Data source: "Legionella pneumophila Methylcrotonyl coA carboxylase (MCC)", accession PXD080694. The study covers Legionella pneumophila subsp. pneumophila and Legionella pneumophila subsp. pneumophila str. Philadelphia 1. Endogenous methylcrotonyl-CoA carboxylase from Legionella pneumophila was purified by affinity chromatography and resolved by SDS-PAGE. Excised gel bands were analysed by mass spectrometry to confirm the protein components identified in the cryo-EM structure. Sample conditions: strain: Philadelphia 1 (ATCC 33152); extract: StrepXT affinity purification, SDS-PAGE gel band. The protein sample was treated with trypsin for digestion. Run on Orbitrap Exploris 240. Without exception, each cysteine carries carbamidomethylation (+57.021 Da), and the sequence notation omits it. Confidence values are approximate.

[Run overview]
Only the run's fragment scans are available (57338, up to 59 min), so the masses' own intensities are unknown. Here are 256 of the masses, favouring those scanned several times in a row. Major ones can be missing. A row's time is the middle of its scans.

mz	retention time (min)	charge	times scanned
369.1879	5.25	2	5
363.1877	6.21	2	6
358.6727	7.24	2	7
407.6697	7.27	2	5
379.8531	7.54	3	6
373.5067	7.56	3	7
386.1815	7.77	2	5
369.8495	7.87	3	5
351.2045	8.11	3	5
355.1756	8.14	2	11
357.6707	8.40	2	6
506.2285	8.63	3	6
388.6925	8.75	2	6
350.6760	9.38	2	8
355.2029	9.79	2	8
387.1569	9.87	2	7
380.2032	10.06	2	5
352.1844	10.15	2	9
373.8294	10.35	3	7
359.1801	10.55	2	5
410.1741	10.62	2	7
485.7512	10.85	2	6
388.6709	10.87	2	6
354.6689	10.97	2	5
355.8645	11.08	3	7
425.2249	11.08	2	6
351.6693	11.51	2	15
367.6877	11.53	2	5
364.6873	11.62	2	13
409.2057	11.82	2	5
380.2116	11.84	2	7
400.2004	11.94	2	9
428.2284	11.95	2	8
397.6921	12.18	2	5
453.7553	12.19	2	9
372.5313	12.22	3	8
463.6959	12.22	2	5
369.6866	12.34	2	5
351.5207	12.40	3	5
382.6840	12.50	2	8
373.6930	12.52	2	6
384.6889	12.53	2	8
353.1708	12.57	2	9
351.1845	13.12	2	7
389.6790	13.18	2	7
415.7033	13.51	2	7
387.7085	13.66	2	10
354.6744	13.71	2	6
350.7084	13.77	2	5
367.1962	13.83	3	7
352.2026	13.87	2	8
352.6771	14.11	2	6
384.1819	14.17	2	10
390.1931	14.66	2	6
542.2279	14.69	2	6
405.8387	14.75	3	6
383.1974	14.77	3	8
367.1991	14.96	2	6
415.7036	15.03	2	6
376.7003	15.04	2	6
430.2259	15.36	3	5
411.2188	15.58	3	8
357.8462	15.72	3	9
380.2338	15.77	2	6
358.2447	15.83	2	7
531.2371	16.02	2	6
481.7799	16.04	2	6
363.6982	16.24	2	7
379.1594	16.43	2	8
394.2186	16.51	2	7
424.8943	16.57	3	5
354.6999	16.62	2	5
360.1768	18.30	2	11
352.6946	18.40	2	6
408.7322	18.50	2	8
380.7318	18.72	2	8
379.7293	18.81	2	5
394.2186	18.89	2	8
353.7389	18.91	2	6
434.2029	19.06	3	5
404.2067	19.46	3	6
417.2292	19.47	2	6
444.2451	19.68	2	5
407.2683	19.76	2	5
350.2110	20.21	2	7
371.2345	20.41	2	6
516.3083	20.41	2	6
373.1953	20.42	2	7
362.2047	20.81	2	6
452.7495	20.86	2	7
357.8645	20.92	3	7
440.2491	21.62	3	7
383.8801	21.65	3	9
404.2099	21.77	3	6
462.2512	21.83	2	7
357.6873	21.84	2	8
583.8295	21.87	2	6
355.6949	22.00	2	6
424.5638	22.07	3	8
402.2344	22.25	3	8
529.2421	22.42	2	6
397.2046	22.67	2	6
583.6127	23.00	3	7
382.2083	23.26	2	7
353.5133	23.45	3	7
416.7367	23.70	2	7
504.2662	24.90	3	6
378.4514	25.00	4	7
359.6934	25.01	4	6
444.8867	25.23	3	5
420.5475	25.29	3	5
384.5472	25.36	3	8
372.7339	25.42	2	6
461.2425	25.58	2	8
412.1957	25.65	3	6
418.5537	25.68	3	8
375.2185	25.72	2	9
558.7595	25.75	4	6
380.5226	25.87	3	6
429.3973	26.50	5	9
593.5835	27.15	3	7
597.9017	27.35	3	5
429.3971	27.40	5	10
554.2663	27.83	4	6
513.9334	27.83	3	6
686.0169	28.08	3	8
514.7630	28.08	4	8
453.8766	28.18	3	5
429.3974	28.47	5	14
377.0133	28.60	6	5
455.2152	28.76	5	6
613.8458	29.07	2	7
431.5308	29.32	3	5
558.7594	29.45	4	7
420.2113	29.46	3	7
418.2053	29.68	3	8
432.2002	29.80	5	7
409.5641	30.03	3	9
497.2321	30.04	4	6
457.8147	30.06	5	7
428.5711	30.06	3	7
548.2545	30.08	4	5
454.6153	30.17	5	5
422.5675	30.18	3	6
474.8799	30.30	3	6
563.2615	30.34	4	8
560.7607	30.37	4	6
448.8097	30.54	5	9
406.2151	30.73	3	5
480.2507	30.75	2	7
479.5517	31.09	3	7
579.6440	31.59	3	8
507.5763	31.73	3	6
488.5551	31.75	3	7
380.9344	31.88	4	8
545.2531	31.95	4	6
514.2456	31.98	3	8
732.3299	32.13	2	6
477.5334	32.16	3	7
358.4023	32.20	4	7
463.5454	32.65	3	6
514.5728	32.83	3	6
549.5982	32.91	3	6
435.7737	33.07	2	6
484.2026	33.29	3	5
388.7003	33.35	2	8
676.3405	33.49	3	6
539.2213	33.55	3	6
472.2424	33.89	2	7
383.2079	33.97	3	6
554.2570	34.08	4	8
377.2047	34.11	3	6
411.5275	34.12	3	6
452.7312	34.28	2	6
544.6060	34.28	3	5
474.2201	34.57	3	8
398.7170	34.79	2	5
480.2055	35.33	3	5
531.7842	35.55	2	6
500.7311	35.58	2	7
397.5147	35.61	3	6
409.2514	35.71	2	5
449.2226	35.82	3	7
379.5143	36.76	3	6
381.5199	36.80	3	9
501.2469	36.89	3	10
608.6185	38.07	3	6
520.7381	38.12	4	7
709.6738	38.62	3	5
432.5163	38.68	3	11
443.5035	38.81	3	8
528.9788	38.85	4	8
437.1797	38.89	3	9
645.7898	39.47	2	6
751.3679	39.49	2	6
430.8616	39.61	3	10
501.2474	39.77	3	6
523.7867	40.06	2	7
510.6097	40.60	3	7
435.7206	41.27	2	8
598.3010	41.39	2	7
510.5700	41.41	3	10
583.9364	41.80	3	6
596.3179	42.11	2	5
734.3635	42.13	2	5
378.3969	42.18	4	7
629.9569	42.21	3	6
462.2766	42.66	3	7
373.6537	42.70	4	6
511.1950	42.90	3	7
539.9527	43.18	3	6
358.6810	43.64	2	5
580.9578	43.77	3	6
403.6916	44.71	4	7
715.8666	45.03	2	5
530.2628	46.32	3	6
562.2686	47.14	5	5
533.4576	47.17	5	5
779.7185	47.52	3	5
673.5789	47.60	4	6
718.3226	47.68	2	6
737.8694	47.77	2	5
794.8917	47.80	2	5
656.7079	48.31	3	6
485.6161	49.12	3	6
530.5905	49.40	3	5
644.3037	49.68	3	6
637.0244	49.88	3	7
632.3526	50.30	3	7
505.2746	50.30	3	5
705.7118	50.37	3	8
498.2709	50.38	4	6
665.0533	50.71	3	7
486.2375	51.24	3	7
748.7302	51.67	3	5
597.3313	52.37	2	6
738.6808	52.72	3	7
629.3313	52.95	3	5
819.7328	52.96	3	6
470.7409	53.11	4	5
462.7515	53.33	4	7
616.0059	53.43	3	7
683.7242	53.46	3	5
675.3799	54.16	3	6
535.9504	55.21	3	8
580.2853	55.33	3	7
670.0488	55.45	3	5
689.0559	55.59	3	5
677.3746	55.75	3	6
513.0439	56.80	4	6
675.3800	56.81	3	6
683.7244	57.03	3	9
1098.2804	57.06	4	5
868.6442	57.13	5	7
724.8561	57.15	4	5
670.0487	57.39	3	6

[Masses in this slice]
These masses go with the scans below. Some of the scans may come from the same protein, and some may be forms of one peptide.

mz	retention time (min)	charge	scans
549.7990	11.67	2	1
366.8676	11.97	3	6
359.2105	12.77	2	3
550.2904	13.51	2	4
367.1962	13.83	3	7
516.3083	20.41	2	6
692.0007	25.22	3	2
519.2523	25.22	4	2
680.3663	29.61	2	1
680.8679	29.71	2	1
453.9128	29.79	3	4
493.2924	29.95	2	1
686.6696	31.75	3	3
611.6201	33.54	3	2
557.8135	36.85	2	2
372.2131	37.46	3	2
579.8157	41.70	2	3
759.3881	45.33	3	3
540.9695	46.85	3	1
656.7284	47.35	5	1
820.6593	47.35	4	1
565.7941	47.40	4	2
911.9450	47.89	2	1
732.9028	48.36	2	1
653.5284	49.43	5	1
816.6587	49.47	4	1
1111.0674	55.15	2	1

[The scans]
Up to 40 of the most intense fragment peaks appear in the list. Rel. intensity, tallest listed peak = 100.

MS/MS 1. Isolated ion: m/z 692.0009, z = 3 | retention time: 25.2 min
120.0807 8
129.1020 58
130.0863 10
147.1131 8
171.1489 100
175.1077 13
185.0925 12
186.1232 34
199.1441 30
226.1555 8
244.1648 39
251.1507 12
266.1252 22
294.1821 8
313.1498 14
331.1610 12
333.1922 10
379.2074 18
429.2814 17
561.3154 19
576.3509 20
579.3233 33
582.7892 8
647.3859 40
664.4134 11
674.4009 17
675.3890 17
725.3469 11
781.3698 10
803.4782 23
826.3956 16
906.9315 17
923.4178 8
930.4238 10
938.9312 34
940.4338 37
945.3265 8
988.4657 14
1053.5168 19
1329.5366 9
Rank 1: VVDEAHEM[Oxidation]SEQGVAFGKPK
Posterior probability: 90%
From: Dihydrolipoyl dehydrogenase (lpdA, Q5ZVD8)
What each peak is: a2 = 171.1489; y1-18 = 129.1020; y6 = 647.3859; y2 = 244.1648; b2 = 199.1441; y8 = 803.4782; y5 = 576.3509; y4 = 429.2814; int FGK = 333.1922; y1-17 = 130.0863; y1 = 147.1131; y2-18 = 226.1555; F immonium = 120.0807

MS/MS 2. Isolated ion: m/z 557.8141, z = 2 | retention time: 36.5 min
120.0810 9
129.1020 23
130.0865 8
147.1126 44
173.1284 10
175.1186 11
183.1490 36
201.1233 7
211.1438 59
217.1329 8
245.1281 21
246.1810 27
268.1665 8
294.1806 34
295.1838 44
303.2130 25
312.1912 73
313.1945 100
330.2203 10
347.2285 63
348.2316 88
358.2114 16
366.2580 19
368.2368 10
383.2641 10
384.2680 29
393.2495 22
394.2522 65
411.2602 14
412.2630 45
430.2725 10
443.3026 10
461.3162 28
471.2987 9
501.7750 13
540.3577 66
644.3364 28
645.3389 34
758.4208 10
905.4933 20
Rank 1: LPFIPEDKR
Posterior probability: 95%
From: Dihydrolipoyl dehydrogenase (lpdA, Q5ZVD8)
What each peak is: b2 = 211.1438; a2 = 183.1490; y5 = 644.3364; y2 = 303.2130; b3 = 358.2114; y1 = 175.1186; a3 = 330.2203; a4 = 443.3026; F immonium = 120.0810; b4 = 471.2987

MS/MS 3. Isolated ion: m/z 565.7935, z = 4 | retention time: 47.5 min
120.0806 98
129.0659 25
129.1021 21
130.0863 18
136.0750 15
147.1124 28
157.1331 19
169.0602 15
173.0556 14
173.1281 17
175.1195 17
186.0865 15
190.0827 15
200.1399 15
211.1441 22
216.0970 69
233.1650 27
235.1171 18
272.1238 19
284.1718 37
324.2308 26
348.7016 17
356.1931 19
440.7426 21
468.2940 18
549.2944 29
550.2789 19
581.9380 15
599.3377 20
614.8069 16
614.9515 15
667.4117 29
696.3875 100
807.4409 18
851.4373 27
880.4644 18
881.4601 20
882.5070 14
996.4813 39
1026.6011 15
Rank 1: TNVPHIFAIGDVN[Deamidated]GQPMLAHK
Posterior probability: 90%
From: Dihydrolipoyl dehydrogenase (lpdA, Q5ZVD8)
What each peak is: y6 = 696.3875; F immonium = 120.0806; b2 = 216.0970; y9 = 996.4813; y2 = 284.1718; y1 = 147.1124; y1-18 = 129.1021; b8(2+) = 440.7426; y5 = 599.3377; y8 = 881.4601; int GDV = 272.1238; int PMLAH = 550.2789; b8 = 880.4644; y4 = 468.2940; int PH = 235.1171; y1-17 = 130.0863; y6(2+) = 348.7016; int GQ = 186.0865; int GD = 173.0556

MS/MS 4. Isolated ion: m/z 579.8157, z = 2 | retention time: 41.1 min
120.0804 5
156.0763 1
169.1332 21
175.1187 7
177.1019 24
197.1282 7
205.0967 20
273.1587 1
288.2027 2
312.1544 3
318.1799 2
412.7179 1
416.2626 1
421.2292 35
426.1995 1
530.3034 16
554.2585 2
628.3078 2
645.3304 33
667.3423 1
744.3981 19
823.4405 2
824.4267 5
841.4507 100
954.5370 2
Rank 1: GFIPVDNQLR
Posterior probability: 99%
From: Dihydrolipoyl dehydrogenase (lpdA, Q5ZVD8)
What each peak is: y7 = 841.4507; y7(2+) = 421.2292; y5 = 645.3304; a2 = 177.1019; int PV-28 = 169.1332; b2 = 205.0967; y6 = 744.3981; y4 = 530.3034; int PV = 197.1282; y1 = 175.1187; F immonium = 120.0804; y7-17 = 824.4267; int PVD = 312.1544; y5-17 = 628.3078; int PVDNQ = 554.2585; y8 = 954.5370; y2 = 288.2027; y7-18 = 823.4405; b3 = 318.1799; y7-17(2+) = 412.7179; int PVDNQL = 667.3423; int PVDN = 426.1995; y3 = 416.2626

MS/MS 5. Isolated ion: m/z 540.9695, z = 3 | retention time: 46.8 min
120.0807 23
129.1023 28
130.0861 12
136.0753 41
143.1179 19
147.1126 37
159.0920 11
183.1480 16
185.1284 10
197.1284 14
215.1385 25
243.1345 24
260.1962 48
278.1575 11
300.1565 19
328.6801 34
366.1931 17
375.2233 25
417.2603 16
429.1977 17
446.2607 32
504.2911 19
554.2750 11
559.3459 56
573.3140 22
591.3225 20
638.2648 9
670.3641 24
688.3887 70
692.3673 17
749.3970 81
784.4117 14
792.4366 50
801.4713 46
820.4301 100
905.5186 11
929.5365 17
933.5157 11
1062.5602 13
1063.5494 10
Rank 1: RIFSSTGALELADIK
Posterior probability: 99%
From: Dihydrolipoyl dehydrogenase (lpdA, Q5ZVD8)
What each peak is: b8 = 820.4301; b7 = 749.3970; y6 = 688.3887; y5 = 559.3459; a8 = 792.4366; y2 = 260.1962; y7 = 801.4713; y1 = 147.1126; y4 = 446.2607; y1-18 = 129.1023; y3 = 375.2233; int LE-28 = 215.1385; int LE = 243.1345; F immonium = 120.0807; b5-18 = 573.3140; b5 = 591.3225; int LAD = 300.1565; b4 = 504.2911; b6 = 692.3673; int ELAD = 429.1977; y9 = 929.5365; b7-18(2+) = 366.1931; b3 = 417.2603; b10 = 1062.5602; y1-17 = 130.0861; b9 = 933.5157; a9 = 905.5186; int AL = 185.1284

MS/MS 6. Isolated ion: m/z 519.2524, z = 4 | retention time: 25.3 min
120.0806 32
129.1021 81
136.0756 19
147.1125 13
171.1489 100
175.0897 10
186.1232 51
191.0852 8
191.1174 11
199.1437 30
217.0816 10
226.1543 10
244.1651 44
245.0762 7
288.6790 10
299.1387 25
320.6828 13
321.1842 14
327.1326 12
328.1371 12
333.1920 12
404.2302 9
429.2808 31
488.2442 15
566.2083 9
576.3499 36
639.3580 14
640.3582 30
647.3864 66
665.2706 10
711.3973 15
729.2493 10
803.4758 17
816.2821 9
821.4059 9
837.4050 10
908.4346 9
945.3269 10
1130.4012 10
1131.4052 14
The same neutral mass as scan 1, in a different charge state and at about the same time. Shared peaks include that scan's b2, y1, y2, y4, y5, y6 and y8.
Rank 1: VVDEAHEM[Oxidation]SEQGVAFGKPK
Posterior probability: 90%
From: Dihydrolipoyl dehydrogenase (lpdA, Q5ZVD8)
What each peak is: a2 = 171.1489; y1-18 = 129.1021; y6 = 647.3864; int GK = 186.1232; y2 = 244.1651; y5 = 576.3499; F immonium = 120.0806; y4 = 429.2808; b2 = 199.1437; y8 = 803.4758; y1 = 147.1125; int FGK = 333.1920; int SE = 217.0816; y2-18 = 226.1543; y5(2+) = 288.6790; int AFGK = 404.2302; int DE = 245.0762

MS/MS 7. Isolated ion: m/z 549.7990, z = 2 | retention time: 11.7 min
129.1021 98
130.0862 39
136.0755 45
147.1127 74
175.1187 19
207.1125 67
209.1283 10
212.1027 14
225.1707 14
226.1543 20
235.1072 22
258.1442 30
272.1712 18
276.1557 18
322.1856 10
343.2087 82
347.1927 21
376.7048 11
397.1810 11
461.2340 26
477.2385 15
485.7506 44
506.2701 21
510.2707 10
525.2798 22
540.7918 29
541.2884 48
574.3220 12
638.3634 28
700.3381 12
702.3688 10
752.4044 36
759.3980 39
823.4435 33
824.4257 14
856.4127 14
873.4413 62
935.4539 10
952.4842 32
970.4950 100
Rank 1: KPNGGAINAEK
Posterior probability: 99%
From: Dihydrolipoyl dehydrogenase (lpdA, Q5ZVD8)
What each peak is: y10 = 970.4950; y1-18 = 129.1021; y1 = 147.1127; y9 = 873.4413; precursor-17(2+) = 541.2884; y10(2+) = 485.7506; y8 = 759.3980; y1-17 = 130.0862; b8 = 752.4044; b9 = 823.4435; b10 = 952.4842; y2-18 = 258.1442; precursor-18(2+) = 540.7918; b7 = 638.3634; y4 = 461.2340; b6 = 525.2798; y3 = 347.1927; b2 = 226.1543; y2 = 276.1557; y10-17(2+) = 477.2385; y9-17 = 856.4127; int PN = 212.1027; y5 = 574.3220; int PNGGA = 397.1810; b8(2+) = 376.7048; y7 = 702.3688; b3-18 = 322.1856; b2-17 = 209.1283; int PNGGAI = 510.2707; b10-17 = 935.4539

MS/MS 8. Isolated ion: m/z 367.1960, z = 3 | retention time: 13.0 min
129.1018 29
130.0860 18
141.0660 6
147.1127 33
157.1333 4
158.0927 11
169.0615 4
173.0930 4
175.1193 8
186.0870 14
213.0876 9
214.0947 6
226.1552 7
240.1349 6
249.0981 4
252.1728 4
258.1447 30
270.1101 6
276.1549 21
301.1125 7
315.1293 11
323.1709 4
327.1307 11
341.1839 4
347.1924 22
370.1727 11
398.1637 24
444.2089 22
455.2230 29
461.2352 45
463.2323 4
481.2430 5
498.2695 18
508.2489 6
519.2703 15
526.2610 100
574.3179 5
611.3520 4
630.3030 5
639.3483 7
Relative to scan 7, this peptide measures about 0.98 Da heavier. Recurring here: that scan's b2, y1, y2, y3, y4 and y5. Shifted by that mass: scan 7's b6 to 526.2610, b7 to 639.3483.
Rank 1: KPN[Deamidated]GGAINAEK
Posterior probability: 98%
From: Dihydrolipoyl dehydrogenase (lpdA, Q5ZVD8)
What each peak is: b6 = 526.2610; y4 = 461.2352; y1 = 147.1127; y2-18 = 258.1447; y1-18 = 129.1018; b5 = 455.2230; int PN[Deamidated]GGA = 398.1637; y3 = 347.1924; y4-17 = 444.2089; y2 = 276.1549; a6 = 498.2695; y1-17 = 130.0860; int NA = 186.0870; int NA-28 = 158.0927; int PN[Deamidated]GG = 327.1307; int NAE = 315.1293; int PN[Deamidated] = 213.0876; b2 = 226.1552; int N[Deamidated]GGA = 301.1125; b7 = 639.3483; int PN[Deamidated]G = 270.1101; b6-18 = 508.2489; y5 = 574.3179; a7 = 611.3520; b3 = 341.1839; b3-18 = 323.1709

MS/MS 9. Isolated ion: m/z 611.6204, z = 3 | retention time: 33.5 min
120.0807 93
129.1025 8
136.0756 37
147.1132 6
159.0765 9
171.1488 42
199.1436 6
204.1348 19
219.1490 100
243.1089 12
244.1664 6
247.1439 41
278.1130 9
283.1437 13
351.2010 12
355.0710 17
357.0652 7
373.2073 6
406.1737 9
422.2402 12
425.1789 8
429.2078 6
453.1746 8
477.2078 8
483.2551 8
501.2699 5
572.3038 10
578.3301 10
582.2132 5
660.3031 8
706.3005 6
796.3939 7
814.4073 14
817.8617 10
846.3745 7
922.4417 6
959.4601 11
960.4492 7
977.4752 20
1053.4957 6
Rank 1: VVDEAHEMSEQGVAFGK
Posterior probability: 99%
From: Dihydrolipoyl dehydrogenase (lpdA, Q5ZVD8)
What each peak is: F immonium = 120.0807; a2 = 171.1488; y2 = 204.1348; y4 = 422.2402; y3 = 351.2010; y6 = 578.3301; y15(2+) = 817.8617; int DEAH = 453.1746; y1-18 = 129.1025; y12(2+) = 660.3031; b2 = 199.1436; b13(2+) = 706.3005; y10 = 1053.4957; y1 = 147.1132

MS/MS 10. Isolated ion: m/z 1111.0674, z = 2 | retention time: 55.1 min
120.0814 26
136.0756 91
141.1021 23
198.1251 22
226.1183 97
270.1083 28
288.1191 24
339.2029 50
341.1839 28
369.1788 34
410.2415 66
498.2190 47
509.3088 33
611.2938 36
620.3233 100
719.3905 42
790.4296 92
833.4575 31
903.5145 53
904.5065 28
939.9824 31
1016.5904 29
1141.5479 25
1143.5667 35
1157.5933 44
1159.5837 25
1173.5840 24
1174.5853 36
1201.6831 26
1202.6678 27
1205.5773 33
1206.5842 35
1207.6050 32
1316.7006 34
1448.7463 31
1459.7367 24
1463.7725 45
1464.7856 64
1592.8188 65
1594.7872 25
Rank 1: EGTVEIEFDNAIIAVGSESIK
Posterior probability: 99%
From: Dihydrolipoyl dehydrogenase (lpdA, Q5ZVD8)
What each peak is: y6 = 620.3233; y8 = 790.4296; y15 = 1592.8188; y14 isotope = 1464.7856; y9 = 903.5145; b5-18 = 498.2190; y14 = 1463.7725; y7 = 719.3905; b4-18 = 369.1788; y13 = 1316.7006; y10 = 1016.5904; b3-18 = 270.1083; F immonium = 120.0814; y12 = 1201.6831; b3 = 288.1191

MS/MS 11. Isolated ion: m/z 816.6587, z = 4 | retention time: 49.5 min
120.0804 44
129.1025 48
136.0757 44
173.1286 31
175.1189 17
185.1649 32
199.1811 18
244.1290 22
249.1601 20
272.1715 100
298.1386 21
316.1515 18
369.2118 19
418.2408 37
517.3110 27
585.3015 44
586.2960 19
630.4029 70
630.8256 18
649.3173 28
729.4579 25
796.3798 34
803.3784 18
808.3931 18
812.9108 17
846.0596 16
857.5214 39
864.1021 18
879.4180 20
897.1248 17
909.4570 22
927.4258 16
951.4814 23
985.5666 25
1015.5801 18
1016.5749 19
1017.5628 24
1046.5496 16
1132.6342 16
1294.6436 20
Rank 1: KDGIYVSMEGEHATDKPLCFQQVLVSVGR
Posterior probability: 90%
From: Dihydrolipoyl dehydrogenase (lpdA, Q5ZVD8)
What each peak is: y6 = 630.4029; Y immonium = 136.0757; F immonium = 120.0804; y8 = 857.5214; y4 = 418.2408; y5 = 517.3110; y7 = 729.4579; y9 = 985.5666; b2 = 244.1290; y23(2+) = 1294.6436; y1 = 175.1189; y10 = 1132.6342

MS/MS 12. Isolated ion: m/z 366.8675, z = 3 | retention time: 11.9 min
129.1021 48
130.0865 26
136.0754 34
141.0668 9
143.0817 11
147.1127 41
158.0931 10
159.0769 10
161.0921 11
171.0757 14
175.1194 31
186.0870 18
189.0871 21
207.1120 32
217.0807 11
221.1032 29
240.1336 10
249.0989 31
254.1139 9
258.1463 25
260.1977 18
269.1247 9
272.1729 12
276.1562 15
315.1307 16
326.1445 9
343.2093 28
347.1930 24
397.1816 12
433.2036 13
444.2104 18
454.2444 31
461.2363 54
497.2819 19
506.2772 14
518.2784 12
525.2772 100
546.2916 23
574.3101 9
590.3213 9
Same neutral mass as scan 7, at another charge and at about the same time. Shared peaks include scan 7's b6, y1, y2, y3 and y4.
Rank 1: KPNGGAINAEK
Posterior probability: 99%
From: Dihydrolipoyl dehydrogenase (lpdA, Q5ZVD8)
What each peak is: b6 = 525.2772; y4 = 461.2363; y1-18 = 129.1021; y1 = 147.1127; b5 = 454.2444; y1-17 = 130.0865; y2-18 = 258.1463; y3 = 347.1930; a6 = 497.2819; int GGA = 186.0870; y4-17 = 444.2104; int NAE = 315.1307; y2 = 276.1562; int PNGGA = 397.1816; int PNG = 269.1247; int PNGG = 326.1445

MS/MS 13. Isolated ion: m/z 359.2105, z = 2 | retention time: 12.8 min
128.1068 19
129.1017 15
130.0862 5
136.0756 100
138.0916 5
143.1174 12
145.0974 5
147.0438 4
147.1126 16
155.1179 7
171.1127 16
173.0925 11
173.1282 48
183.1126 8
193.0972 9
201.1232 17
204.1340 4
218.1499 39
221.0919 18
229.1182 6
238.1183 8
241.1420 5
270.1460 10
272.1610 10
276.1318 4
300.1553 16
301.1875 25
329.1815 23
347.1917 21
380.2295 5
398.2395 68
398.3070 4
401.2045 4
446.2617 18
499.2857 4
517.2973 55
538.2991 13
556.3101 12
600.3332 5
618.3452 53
Rank 1: VTAVEAK
Posterior probability: 95%
From: Dihydrolipoyl dehydrogenase (lpdA, Q5ZVD8)
What each peak is: y5 = 517.2973; y6 = 618.3452; a2 = 173.1282; y2 = 218.1499; y3-18 = 329.1815; y3 = 347.1917; y4 = 446.2617; b2 = 201.1232; y1 = 147.1126; int AV = 171.1127; int AVE = 300.1553; y1-18 = 129.1017; int AV-28 = 143.1174; int TA = 173.0925; b3 = 272.1610; b2-18 = 183.1126; int VE = 229.1182; y6-18 = 600.3332; int TA-28 = 145.0974; y1-17 = 130.0862; int TAVE = 401.2045; y5-18 = 499.2857

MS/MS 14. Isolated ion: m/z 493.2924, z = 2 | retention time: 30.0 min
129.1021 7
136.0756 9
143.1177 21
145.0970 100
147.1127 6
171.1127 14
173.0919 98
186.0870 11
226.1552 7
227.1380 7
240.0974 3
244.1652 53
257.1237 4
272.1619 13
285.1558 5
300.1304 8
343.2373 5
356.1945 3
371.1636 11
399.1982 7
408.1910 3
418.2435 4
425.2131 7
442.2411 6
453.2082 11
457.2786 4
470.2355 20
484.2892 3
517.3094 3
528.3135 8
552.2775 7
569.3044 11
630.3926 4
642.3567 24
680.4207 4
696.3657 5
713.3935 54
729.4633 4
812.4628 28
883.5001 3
Compared with scan 11, the neutral mass is about 2278.04 Da lighter. The peaks in common include that scan's y4, y5, y6 and y7.
Rank 1: QQVLVSVGR
Posterior probability: 55%
From: Dihydrolipoyl dehydrogenase (lpdA, Q5ZVD8), if the peptide is right
What each peak is: y7 = 729.4633; b2 = 257.1237; y6 = 630.3926; y4 = 418.2435; y5 = 517.3094; b2-17 = 240.0974; precursor-18(2+) = 484.2892; b3 = 356.1945

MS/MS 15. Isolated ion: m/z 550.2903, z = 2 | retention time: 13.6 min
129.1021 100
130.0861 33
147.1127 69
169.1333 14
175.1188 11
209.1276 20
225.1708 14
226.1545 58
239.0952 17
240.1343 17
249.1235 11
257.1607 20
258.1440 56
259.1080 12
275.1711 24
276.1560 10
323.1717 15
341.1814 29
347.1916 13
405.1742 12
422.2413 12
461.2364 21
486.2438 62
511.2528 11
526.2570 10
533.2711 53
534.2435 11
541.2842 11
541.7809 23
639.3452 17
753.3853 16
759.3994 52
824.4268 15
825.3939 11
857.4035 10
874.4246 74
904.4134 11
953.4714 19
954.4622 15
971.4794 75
The same neutral mass as scan 8, at another charge. The peaks in common include scan 8's b2, b3, b6, b7, y1, y2, y3 and y4.
Rank 1: KPN[Deamidated]GGAINAEK
Posterior probability: 99%
From: Dihydrolipoyl dehydrogenase (lpdA, Q5ZVD8)
What each peak is: y1-18 = 129.1021; y10 = 971.4794; y9 = 874.4246; y1 = 147.1127; y10(2+) = 486.2438; b2 = 226.1545; y2-18 = 258.1440; y8 = 759.3994; y1-17 = 130.0861; b3 = 341.1814; precursor-17(2+) = 541.7809; y4 = 461.2364; b2-17 = 209.1276; b10 = 953.4714; b7 = 639.3452; b8 = 753.3853; b9 = 824.4268; b3-18 = 323.1717; y10-17 = 954.4622; y3 = 347.1916; precursor-18(2+) = 541.2842; int PN[Deamidated]GGAI = 511.2528; b6 = 526.2570; y2 = 276.1560; y9-17 = 857.4035

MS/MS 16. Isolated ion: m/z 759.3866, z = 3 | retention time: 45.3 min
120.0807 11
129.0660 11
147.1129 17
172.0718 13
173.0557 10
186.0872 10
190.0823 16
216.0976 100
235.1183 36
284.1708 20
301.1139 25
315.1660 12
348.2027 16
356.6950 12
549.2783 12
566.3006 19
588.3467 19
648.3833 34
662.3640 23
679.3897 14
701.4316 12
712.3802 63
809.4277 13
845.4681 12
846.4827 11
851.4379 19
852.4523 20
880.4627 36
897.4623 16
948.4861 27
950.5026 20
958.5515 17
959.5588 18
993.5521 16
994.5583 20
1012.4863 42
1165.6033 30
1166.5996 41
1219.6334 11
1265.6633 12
Relative to scan 3, this peptide measures about 15.99 Da heavier. Shared peaks include that scan's b2, b8, y1 and y2. Shifted by that mass, divided by the ion's charge: that scan's y6 to 712.3802, y6(2+) to 356.6950, y8 to 897.4623, y9 to 1012.4863.
Rank 1: TNVPHIFAIGDVN[Deamidated]GQPM[Oxidation]LAHK
Posterior probability: 90%
Lower-ranked matches: TNVPHIFAIGDVN[Deamidated]GQP[Oxidation]MLAHK, 5%
Positional isomers that this scan does not fully resolve.
From: Dihydrolipoyl dehydrogenase (lpdA, Q5ZVD8)
What each peak is under the best match: b2 = 216.0976; y6 = 712.3802; y9 = 1012.4863; b11 isotope = 1166.5996; b8 = 880.4627; int PH = 235.1183; y6-64 = 648.3833; b11 = 1165.6033; y9-64 = 948.4861; int N[Deamidated]GQ = 301.1139; b6 = 662.3640; b9 isotope = 994.5583; y2 = 284.1708; y1 = 147.1129; b9 = 993.5521; int PHI = 348.2027; y8 = 897.4623; int PHIFAI = 679.3897; b7 = 809.4277; y6(2+) = 356.6950; b3 = 315.1660; b5 = 549.2783; F immonium = 120.0807; int GD = 173.0557; int GQ = 186.0872

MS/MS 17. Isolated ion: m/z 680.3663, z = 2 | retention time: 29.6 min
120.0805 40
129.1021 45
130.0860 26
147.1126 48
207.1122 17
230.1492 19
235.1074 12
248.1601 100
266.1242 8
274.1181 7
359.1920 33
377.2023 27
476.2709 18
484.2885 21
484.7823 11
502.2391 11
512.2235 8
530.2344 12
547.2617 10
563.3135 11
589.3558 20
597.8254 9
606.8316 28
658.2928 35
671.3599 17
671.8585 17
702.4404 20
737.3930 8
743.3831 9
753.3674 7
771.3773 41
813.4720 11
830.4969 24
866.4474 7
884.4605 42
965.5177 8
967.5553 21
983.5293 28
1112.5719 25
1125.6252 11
Rank 1: FSGTHQILVETK
Posterior probability: 50%
Lower-ranked matches: FSGTHQIIVETK, 50%
The sequence fits with Ile and with Leu.
From: Dihydrolipoyl dehydrogenase (lpdA, Q5ZVD8)
What each peak is under the best match: y2 = 248.1601; y1 = 147.1126; y1-18 = 129.1021; b8 = 884.4605; b7 = 771.3773; F immonium = 120.0805; b6 = 658.2928; y3-18 = 359.1920; y11(2+) = 606.8316; b9 = 983.5293; y3 = 377.2023; y1-17 = 130.0860; b10 = 1112.5719; y7 = 830.4969; y8 = 967.5553; y6 = 702.4404; y5 = 589.3558; y2-18 = 230.1492; y4 = 476.2709; precursor-17(2+) = 671.8585; precursor-18(2+) = 671.3599; a2 = 207.1122; b5 = 530.2344; b2 = 235.1074; y10 = 1125.6252; y10(2+) = 563.3135; a5 = 502.2391; y7-17 = 813.4720; a7 = 743.3831; y11-18(2+) = 597.8254; int HQ = 266.1242; b5-18 = 512.2235; b9-18 = 965.5177; b8-18 = 866.4474; b7-18 = 753.3674; b3-18 = 274.1181

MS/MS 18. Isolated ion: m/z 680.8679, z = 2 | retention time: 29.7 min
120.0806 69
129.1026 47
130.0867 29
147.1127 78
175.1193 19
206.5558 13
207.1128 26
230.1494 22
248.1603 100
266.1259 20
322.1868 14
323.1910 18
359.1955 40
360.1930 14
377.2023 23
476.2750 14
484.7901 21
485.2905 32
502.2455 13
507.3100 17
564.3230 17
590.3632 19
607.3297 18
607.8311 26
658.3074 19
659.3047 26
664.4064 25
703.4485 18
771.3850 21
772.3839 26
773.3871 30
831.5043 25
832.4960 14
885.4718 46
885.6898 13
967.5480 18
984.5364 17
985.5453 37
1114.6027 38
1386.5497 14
Rank 1: FSGTHQILVETK with an M+1 precursor
Posterior probability: 50%
Lower-ranked matches: FSGTHQIIVETK with an M+1 precursor, 50%
The sequence fits with Ile and with Leu.
From: Dihydrolipoyl dehydrogenase (lpdA, Q5ZVD8)
What each peak is under the best match: y2 = 248.1603; y1 = 147.1127; F immonium = 120.0806; y1-18 = 129.1026; y3-18 = 359.1955; y1-17 = 130.0867; b7 isotope = 772.3839; a2 = 207.1128; b6 isotope = 659.3047; y3 = 377.2023; y2-18 = 230.1494; b7 = 771.3850; int HQ = 266.1259; b6 = 658.3074; y8 = 967.5480; y4 = 476.2750

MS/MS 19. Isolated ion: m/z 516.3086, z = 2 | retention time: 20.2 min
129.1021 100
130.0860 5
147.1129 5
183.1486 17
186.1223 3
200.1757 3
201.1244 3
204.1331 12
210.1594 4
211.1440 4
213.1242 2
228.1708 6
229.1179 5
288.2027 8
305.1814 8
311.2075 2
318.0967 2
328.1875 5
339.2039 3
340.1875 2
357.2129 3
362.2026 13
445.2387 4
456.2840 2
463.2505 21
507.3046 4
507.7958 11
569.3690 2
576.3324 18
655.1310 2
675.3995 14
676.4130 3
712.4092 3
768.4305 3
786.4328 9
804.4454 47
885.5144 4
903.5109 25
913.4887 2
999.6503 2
Rank 1: KVEVITGTGK
Posterior probability: 99%
From: Dihydrolipoyl dehydrogenase (lpdA, Q5ZVD8)
What each peak is: y1-18 = 129.1021; y8 = 804.4454; y9 = 903.5109; y5 = 463.2505; y6 = 576.3324; y7 = 675.3995; y4 = 362.2026; y2 = 204.1331; precursor-17(2+) = 507.7958; y8-18 = 786.4328; y3 = 305.1814; b2 = 228.1708; y1 = 147.1129; int VE = 229.1179; y1-17 = 130.0860; int VEV = 328.1875; b2-17 = 211.1440; b2-18 = 210.1594; b9 = 885.5144; precursor-18(2+) = 507.3046; y5-18 = 445.2387; a2 = 200.1757; y2-18 = 186.1223; b3 = 357.2129; int VE-28 = 201.1244; b3-18 = 339.2039; b4 = 456.2840; b5 = 569.3690; b3-17 = 340.1875

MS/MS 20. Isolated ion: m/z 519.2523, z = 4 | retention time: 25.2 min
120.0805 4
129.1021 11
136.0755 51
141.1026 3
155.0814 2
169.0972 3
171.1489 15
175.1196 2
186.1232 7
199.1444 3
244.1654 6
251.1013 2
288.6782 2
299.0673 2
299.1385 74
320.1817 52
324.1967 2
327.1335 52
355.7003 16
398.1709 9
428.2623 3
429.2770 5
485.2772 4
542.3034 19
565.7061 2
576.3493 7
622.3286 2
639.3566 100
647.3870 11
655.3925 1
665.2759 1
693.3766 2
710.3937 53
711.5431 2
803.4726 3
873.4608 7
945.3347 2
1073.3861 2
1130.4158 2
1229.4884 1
The same precursor as scan 6 and at about the same time. Recurring here: scan 6's b2, y2, y4, y5, y5(2+), y6 and y8.
Rank 1: VVDEAHEM[Oxidation]SEQGVAFGKPK
Posterior probability: 90%
From: Dihydrolipoyl dehydrogenase (lpdA, Q5ZVD8)
What each peak is: a2 = 171.1489; y6 = 647.3870; y1-18 = 129.1021; y5 = 576.3493; y2 = 244.1654; y4 = 429.2770; F immonium = 120.0805; b2 = 199.1444; y8 = 803.4726; y5(2+) = 288.6782; y6(2+) = 324.1967
Further peaks fit a co-eluting peptide: YYAPGGPGVR, charge 2, m/z 518.76; its peaks: y1 = 175.1196; b2 = 327.1335; b3 = 398.1709; y4 = 428.2623; y6 = 542.3034; y7 = 639.3566; y8 = 710.3937; y9 = 873.4608

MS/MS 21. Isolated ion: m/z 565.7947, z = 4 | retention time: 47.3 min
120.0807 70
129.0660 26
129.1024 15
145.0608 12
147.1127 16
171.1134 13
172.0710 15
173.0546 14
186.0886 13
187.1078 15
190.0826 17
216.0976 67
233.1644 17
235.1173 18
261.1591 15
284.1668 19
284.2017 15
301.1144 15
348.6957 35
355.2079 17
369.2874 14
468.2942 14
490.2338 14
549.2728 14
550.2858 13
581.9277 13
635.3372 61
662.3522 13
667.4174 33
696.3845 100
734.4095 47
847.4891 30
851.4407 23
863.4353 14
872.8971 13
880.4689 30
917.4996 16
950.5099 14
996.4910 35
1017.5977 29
Same precursor as scan 3 and at about the same time. Recurring here: scan 3's b2, b8, y1, y2, y4, y6, y6(2+) and y9.
Rank 1: TNVPHIFAIGDVN[Deamidated]GQPMLAHK
Posterior probability: 85%
From: Dihydrolipoyl dehydrogenase (lpdA, Q5ZVD8)
What each peak is: y6 = 696.3845; F immonium = 120.0807; b2 = 216.0976; y6(2+) = 348.6957; y9 = 996.4910; b8 = 880.4689; y2 = 284.1668; int PH = 235.1173; int IF-28 = 233.1644; y3 = 355.2079; y1 = 147.1127; int IF = 261.1591; int N[Deamidated]GQ = 301.1144; y1-18 = 129.1024; y9-17(2+) = 490.2338; b5 = 549.2728; b8-17 = 863.4353; y4 = 468.2942; int GD = 173.0546; int GQ = 186.0886; int IG = 171.1134; int GD-28 = 145.0608

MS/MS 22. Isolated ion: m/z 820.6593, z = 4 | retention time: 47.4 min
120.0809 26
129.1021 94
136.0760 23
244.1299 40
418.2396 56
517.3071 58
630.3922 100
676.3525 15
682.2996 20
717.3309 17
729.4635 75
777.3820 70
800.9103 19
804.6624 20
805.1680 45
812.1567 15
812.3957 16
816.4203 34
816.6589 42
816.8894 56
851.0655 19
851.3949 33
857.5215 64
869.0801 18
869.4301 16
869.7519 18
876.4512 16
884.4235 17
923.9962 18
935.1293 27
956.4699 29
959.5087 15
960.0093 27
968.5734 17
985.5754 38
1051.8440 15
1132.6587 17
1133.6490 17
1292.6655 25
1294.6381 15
Against scan 11, this peptide measures about 16.00 Da heavier. The peaks in common include that scan's b2, y4, y5, y6, y7, y8, y9 and y10.
Rank 1: KDGIYVSM[Oxidation]EGEHATDKPLCFQQVLVSVGR
Posterior probability: 90%
From: Dihydrolipoyl dehydrogenase (lpdA, Q5ZVD8)
What each peak is: y6 = 630.3922; y7 = 729.4635; y8 = 857.5215; y5 = 517.3071; y4 = 418.2396; b2 = 244.1299; y9 = 985.5754; b22(3+) isotope = 851.3949; y17(2+) isotope = 960.0093; F immonium = 120.0809; y11 = 1292.6655; Y immonium = 136.0760; precursor-64(4+) = 804.6624; b22(3+) = 851.0655; y16(2+) = 923.9962; y10 = 1132.6587; b13(2+) = 717.3309; y17(2+) = 959.5087

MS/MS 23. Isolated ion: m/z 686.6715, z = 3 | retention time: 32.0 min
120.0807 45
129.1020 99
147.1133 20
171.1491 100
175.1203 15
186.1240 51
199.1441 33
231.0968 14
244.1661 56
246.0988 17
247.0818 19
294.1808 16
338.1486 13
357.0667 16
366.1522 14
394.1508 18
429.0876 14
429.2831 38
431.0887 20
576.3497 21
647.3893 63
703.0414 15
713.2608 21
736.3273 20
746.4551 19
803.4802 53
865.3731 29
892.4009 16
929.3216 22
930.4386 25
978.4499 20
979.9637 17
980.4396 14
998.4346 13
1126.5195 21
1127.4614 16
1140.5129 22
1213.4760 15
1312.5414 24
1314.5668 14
Compared with scan 20, the neutral mass is about 15.99 Da lighter. Recurring here: that scan's b2, y2, y4, y5, y6 and y8.
Rank 1: VVDEAHEMSEQGVAFGKPK
Posterior probability: 99%
From: Dihydrolipoyl dehydrogenase (lpdA, Q5ZVD8)
What each peak is: a2 = 171.1491; y1-18 = 129.1020; y6 = 647.3893; y2 = 244.1661; y8 = 803.4802; int GK = 186.1240; F immonium = 120.0807; y4 = 429.2831; b2 = 199.1441; y17(2+) = 930.4386; b12 = 1312.5414; y5 = 576.3497; y1 = 147.1133; y7 = 746.4551; y18(2+) = 979.9637; b10 = 1127.4614; b9 = 998.4346; int EAH = 338.1486

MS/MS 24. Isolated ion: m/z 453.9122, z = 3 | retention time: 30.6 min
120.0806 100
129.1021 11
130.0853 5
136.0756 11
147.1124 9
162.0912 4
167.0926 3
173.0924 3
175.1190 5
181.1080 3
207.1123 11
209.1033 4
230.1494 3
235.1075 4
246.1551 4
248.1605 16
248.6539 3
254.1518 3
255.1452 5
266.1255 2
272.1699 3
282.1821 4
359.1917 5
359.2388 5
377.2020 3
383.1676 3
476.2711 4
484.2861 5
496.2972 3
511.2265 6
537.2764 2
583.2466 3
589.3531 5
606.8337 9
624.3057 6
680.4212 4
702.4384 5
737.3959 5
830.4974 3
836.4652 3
Rank 1: FSGTHQILVETK
Posterior probability: 50%
Lower-ranked matches: FSGTHQIIVETK, 50%
The sequence fits with Ile and with Leu.
From: Dihydrolipoyl dehydrogenase (lpdA, Q5ZVD8)
What each peak is under the best match: F immonium = 120.0806; y2 = 248.1605; a2 = 207.1123; y1-18 = 129.1021; y1 = 147.1124; y11(2+) = 606.8337; y3-18 = 359.1917; y8(2+) = 484.2861; y1-17 = 130.0853; y5 = 589.3531; y6 = 702.4384; y4 = 476.2711; b2 = 235.1075; y2-18 = 230.1494; int SGTH = 383.1676; y3 = 377.2020; y7 = 830.4974; int HQ = 266.1255

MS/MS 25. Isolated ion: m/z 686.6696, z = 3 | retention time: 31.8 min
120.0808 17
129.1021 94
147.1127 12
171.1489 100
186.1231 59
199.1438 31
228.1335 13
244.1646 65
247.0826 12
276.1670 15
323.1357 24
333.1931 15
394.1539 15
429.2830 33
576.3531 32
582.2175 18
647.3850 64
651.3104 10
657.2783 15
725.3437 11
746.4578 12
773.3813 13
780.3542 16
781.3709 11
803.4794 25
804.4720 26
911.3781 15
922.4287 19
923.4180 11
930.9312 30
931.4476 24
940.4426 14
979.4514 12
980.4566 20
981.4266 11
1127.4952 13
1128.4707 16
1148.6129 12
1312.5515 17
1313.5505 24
Same precursor as scan 23 and at about the same time. Recurring here: that scan's b12, y1, y2, y4, y5, y6, y7 and y8.
Rank 1: VVDEAHEMSEQGVAFGKPK
Posterior probability: 99%
From: Dihydrolipoyl dehydrogenase (lpdA, Q5ZVD8)
What each peak is: a2 = 171.1489; y1-18 = 129.1021; y2 = 244.1646; y6 = 647.3850; int GK = 186.1231; y4 = 429.2830; y5 = 576.3531; b2 = 199.1438; y8 = 803.4794; b12 isotope = 1313.5505; F immonium = 120.0808; b12 = 1312.5515; b7 = 780.3542; int FGK = 333.1931; int GVA = 228.1335; y7 = 746.4578; y1 = 147.1127; b6 = 651.3104

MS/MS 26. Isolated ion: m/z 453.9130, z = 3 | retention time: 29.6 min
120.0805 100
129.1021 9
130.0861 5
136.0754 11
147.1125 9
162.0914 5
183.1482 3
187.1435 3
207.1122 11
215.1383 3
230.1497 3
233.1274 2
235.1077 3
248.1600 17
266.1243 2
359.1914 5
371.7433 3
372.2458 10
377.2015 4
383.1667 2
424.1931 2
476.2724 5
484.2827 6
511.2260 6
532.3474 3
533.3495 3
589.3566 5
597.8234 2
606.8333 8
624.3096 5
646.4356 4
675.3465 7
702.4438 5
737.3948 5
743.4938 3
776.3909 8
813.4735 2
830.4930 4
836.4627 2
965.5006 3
Rank 1: FSGTHQILVETK
Posterior probability: 50%
Lower-ranked matches: FSGTHQIIVETK, 50%
The sequence fits with Ile and with Leu.
From: Dihydrolipoyl dehydrogenase (lpdA, Q5ZVD8)
What each peak is under the best match: F immonium = 120.0805; y2 = 248.1600; a2 = 207.1122; y1-18 = 129.1021; y1 = 147.1125; y11(2+) = 606.8333; y8(2+) = 484.2827; y1-17 = 130.0861; y4 = 476.2724; y5 = 589.3566; y3-18 = 359.1914; y6 = 702.4438; y3 = 377.2015; y7 = 830.4930; y2-18 = 230.1497; b2 = 235.1077; int GTHQ = 424.1931; int HQ = 266.1243; y7-17 = 813.4735; int SGTH = 383.1667; y11-18(2+) = 597.8234

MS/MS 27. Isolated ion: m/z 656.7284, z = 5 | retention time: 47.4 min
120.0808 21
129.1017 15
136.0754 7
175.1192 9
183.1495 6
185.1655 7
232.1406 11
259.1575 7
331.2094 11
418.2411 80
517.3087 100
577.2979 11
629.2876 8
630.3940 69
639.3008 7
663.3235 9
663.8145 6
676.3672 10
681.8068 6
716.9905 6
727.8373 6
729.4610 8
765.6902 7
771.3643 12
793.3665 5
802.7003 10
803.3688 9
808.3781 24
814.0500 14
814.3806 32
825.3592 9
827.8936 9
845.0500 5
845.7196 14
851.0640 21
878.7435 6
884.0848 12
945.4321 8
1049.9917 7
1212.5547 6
Same neutral mass as scan 22, at another charge and at about the same time. Recurring here: scan 22's b22(3+), y4, y5, y6 and y7.
Rank 1: KDGIYVSM[Oxidation]EGEHATDKPLCFQQVLVSVGR
Posterior probability: 98%
From: Dihydrolipoyl dehydrogenase (lpdA, Q5ZVD8)
What each peak is: y5 = 517.3087; y4 = 418.2411; y6 = 630.3940; b21(3+) = 808.3781; b22(3+) = 851.0640; F immonium = 120.0808; b23(3+) = 884.0848; b5 = 577.2979; y3 = 331.2094; y2 = 232.1406; b6 = 676.3672; y1 = 175.1192; b18(3+) = 663.3235; b15(2+) = 825.3592; y7 = 729.4610; y5(2+) = 259.1575; Y immonium = 136.0754; b20(3+) = 765.6902; b12(2+) = 681.8068

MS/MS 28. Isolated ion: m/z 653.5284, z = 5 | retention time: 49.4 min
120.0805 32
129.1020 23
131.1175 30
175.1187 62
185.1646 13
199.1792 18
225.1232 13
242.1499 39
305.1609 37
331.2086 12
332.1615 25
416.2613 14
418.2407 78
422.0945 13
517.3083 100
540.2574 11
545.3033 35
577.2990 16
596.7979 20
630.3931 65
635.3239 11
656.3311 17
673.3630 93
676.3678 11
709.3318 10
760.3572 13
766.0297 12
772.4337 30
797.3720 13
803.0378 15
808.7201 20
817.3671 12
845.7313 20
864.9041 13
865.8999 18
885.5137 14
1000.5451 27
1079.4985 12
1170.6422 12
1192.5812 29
The same neutral mass as scan 11, at another charge and at about the same time. Shared peaks include that scan's y1, y4, y5 and y6.
Rank 1: KDGIYVSMEGEHATDKPLCFQQVLVSVGR
Posterior probability: 90%
From: Dihydrolipoyl dehydrogenase (lpdA, Q5ZVD8)
What each peak is: y5 = 517.3083; y4 = 418.2407; y6 = 630.3931; y1 = 175.1187; F immonium = 120.0805; b22(3+) = 845.7313; b5 = 577.2990; b21(3+) = 803.0378; b20(3+) = 760.3572; y3 = 331.2086; b15(2+) = 817.3671; b6 = 676.3678; b13(2+) = 709.3318

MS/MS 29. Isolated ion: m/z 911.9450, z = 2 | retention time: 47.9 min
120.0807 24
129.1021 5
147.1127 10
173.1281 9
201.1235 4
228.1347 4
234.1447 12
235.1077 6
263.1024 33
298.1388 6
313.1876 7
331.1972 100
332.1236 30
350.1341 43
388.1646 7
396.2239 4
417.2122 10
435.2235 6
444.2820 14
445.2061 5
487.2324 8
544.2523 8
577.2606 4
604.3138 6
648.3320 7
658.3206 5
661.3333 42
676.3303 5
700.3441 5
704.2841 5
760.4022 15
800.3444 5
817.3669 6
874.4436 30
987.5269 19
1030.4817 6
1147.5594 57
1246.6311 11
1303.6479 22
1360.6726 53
Rank 1: FDSLGGVCLNVGCIPSK
Posterior probability: 99%
From: Dihydrolipoyl dehydrogenase (lpdA, Q5ZVD8)
What each peak is: y3 = 331.1972; y10 = 1147.5594; y13 = 1360.6726; b3 = 350.1341; y6 = 661.3333; b2 = 263.1024; y8 = 874.4436; b3-18 = 332.1236; F immonium = 120.0807; y12 = 1303.6479; y9 = 987.5269; y7 = 760.4022; y4 = 444.2820; y2 = 234.1447; y11 = 1246.6311; y1 = 147.1127; int SL-28 = 173.1281; int VCLN = 487.2324; int CLN = 388.1646; y3-18 = 313.1876; a7 = 648.3320; a2 = 235.1077; y5 = 604.3138; y1-18 = 129.1021; b4-18 = 445.2061; b7-18 = 658.3206; b7 = 676.3303; int SL = 201.1235; b6 = 577.2606; int LN = 228.1347

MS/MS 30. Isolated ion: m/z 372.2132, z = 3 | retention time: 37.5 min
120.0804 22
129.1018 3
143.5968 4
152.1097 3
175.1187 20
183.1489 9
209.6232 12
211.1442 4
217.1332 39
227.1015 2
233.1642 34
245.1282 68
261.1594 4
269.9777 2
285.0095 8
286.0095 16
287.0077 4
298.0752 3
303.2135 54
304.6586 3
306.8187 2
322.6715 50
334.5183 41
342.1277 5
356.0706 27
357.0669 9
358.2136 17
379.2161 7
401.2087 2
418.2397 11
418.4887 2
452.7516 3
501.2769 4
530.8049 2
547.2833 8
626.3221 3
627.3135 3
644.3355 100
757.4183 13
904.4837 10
The same neutral mass as scan 2, at another charge. Shared peaks include scan 2's b2, b3, y1, y2 and y5.
Rank 1: LPFIPEDKR
Posterior probability: 99%
From: Dihydrolipoyl dehydrogenase (lpdA, Q5ZVD8)
What each peak is: y5 = 644.3355; int PF = 245.1282; y2 = 303.2135; y5(2+) = 322.6715; y8(3+) = 334.5183; int PF-28 = 217.1332; int FI-28 = 233.1642; F immonium = 120.0804; y1 = 175.1187; b3 = 358.2136; y6 = 757.4183; y3(2+) = 209.6232; y3 = 418.2397; y7 = 904.4837; a2 = 183.1489; y4 = 547.2833; y6(2+) = 379.2161; int PED = 342.1277; int FI = 261.1594; b2 = 211.1442; y2-17(2+) = 143.5968; y8(2+) = 501.2769; y5-18 = 626.3221; y5-17 = 627.3135; y2(2+) = 152.1097; y7(2+) = 452.7516; int PE = 227.1015; y3-17 = 401.2087

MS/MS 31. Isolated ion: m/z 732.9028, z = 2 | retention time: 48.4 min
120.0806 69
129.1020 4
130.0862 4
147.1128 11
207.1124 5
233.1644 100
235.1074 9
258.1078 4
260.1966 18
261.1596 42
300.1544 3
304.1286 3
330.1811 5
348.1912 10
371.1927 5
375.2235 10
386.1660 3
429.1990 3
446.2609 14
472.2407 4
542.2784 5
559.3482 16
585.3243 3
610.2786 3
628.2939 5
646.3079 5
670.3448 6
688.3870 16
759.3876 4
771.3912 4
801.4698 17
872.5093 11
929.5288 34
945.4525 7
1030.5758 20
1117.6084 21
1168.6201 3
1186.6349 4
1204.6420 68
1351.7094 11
Against scan 5, this peptide measures about 156.10 Da lighter. Recurring here: that scan's y1, y2, y3, y4, y5, y6, y7 and y9. Moved by the same mass: scan 5's b3 to 261.1596 (b2 here), b4 to 348.1912 (b3 here).
Rank 1: IFSSTGALELADIK
Posterior probability: 99%
From: Dihydrolipoyl dehydrogenase (lpdA, Q5ZVD8)
What each peak is: a2 = 233.1644; F immonium = 120.0806; y12 = 1204.6420; b2 = 261.1596; y9 = 929.5288; y11 = 1117.6084; y10 = 1030.5758; y2 = 260.1966; y7 = 801.4698; y5 = 559.3482; y6 = 688.3870; y4 = 446.2609; y13 = 1351.7094; y8 = 872.5093; y1 = 147.1128; y3 = 375.2235; b3 = 348.1912; int FS = 235.1074; int FS-28 = 207.1124; b3-18 = 330.1811; int GALE = 371.1927; y1-17 = 130.0862; y1-18 = 129.1020; y12-18 = 1186.6349; int ELAD = 429.1990; int LAD = 300.1544

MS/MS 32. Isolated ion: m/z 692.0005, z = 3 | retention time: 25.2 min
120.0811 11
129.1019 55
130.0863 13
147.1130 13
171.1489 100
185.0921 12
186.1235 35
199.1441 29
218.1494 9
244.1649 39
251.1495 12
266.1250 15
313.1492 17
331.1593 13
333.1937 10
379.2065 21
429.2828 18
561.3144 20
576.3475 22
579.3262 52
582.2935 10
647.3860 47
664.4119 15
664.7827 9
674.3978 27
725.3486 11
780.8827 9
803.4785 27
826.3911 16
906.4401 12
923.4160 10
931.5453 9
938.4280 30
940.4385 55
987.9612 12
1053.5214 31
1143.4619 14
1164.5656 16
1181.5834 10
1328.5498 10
Same neutral mass as scan 20, at another charge and at about the same time. The peaks in common include scan 20's b2, y2, y4, y5, y6 and y8.
Rank 1: VVDEAHEM[Oxidation]SEQGVAFGKPK
Posterior probability: 98%
From: Dihydrolipoyl dehydrogenase (lpdA, Q5ZVD8)
What each peak is: a2 = 171.1489; y1-18 = 129.1019; y6 = 647.3860; y2 = 244.1649; int GK = 186.1235; y17(2+) = 938.4280; b2 = 199.1441; y8 = 803.4785; y5 = 576.3475; y4 = 429.2828; b10 = 1143.4619; y1-17 = 130.0863; y1 = 147.1130; y18(2+) = 987.9612; F immonium = 120.0811; b12 = 1328.5498; int FGK = 333.1937; y9 = 931.5453; y14(2+) = 780.8827; b12(2+) = 664.7827

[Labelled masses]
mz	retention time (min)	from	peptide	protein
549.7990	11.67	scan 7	KPNGGAINAEK	lpdA
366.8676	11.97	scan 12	KPNGGAINAEK	lpdA
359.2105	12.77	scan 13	VTAVEAK	lpdA
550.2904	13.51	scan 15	KPN[Deamidated]GGAINAEK	lpdA
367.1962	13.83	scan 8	KPN[Deamidated]GGAINAEK	lpdA
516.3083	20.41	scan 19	KVEVITGTGK	lpdA
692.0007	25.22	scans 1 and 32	VVDEAHEM[Oxidation]SEQGVAFGKPK	lpdA
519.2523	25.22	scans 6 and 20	VVDEAHEM[Oxidation]SEQGVAFGKPK	lpdA
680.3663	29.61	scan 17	FSGTHQILVETK (I or L uncertain)	lpdA
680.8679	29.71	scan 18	FSGTHQILVETK with an M+1 precursor (I or L uncertain)	lpdA
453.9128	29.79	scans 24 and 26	FSGTHQILVETK (I or L uncertain)	lpdA
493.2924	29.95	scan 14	QQVLVSVGR (uncertain)	lpdA, if the peptide is right
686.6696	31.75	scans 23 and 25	VVDEAHEMSEQGVAFGKPK	lpdA
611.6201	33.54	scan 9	VVDEAHEMSEQGVAFGK	lpdA
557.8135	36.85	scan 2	LPFIPEDKR	lpdA
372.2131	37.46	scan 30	LPFIPEDKR	lpdA
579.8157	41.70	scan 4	GFIPVDNQLR	lpdA
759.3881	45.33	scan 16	TNVPHIFAIGDVN[Deamidated]GQPM[Oxidation]LAHK (site uncertain)	lpdA
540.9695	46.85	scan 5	RIFSSTGALELADIK	lpdA
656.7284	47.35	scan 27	KDGIYVSM[Oxidation]EGEHATDKPLCFQQVLVSVGR	lpdA
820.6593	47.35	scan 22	KDGIYVSM[Oxidation]EGEHATDKPLCFQQVLVSVGR	lpdA
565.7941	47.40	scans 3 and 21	TNVPHIFAIGDVN[Deamidated]GQPMLAHK	lpdA
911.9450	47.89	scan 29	FDSLGGVCLNVGCIPSK	lpdA
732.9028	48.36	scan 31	IFSSTGALELADIK	lpdA
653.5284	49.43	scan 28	KDGIYVSMEGEHATDKPLCFQQVLVSVGR	lpdA
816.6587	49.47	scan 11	KDGIYVSMEGEHATDKPLCFQQVLVSVGR	lpdA
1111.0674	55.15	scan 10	EGTVEIEFDNAIIAVGSESIK	lpdA

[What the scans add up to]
- Scans 1, 2, 3, 4, 5, 6, 7, 8, 9, 10, 11, 12, 13, 15, 16, 17, 18, 19, 20, 21, 22, 23, 24, 25, 26, 27, 28, 29, 30, 31 and 32: 14 peptides of Dihydrolipoyl dehydrogenase (lpdA, Q5ZVD8). These scans cover residues 43-59, 67-85, 114-179, 243-289 and 298-328 of its 479 residues. Scan 14 may belong here too.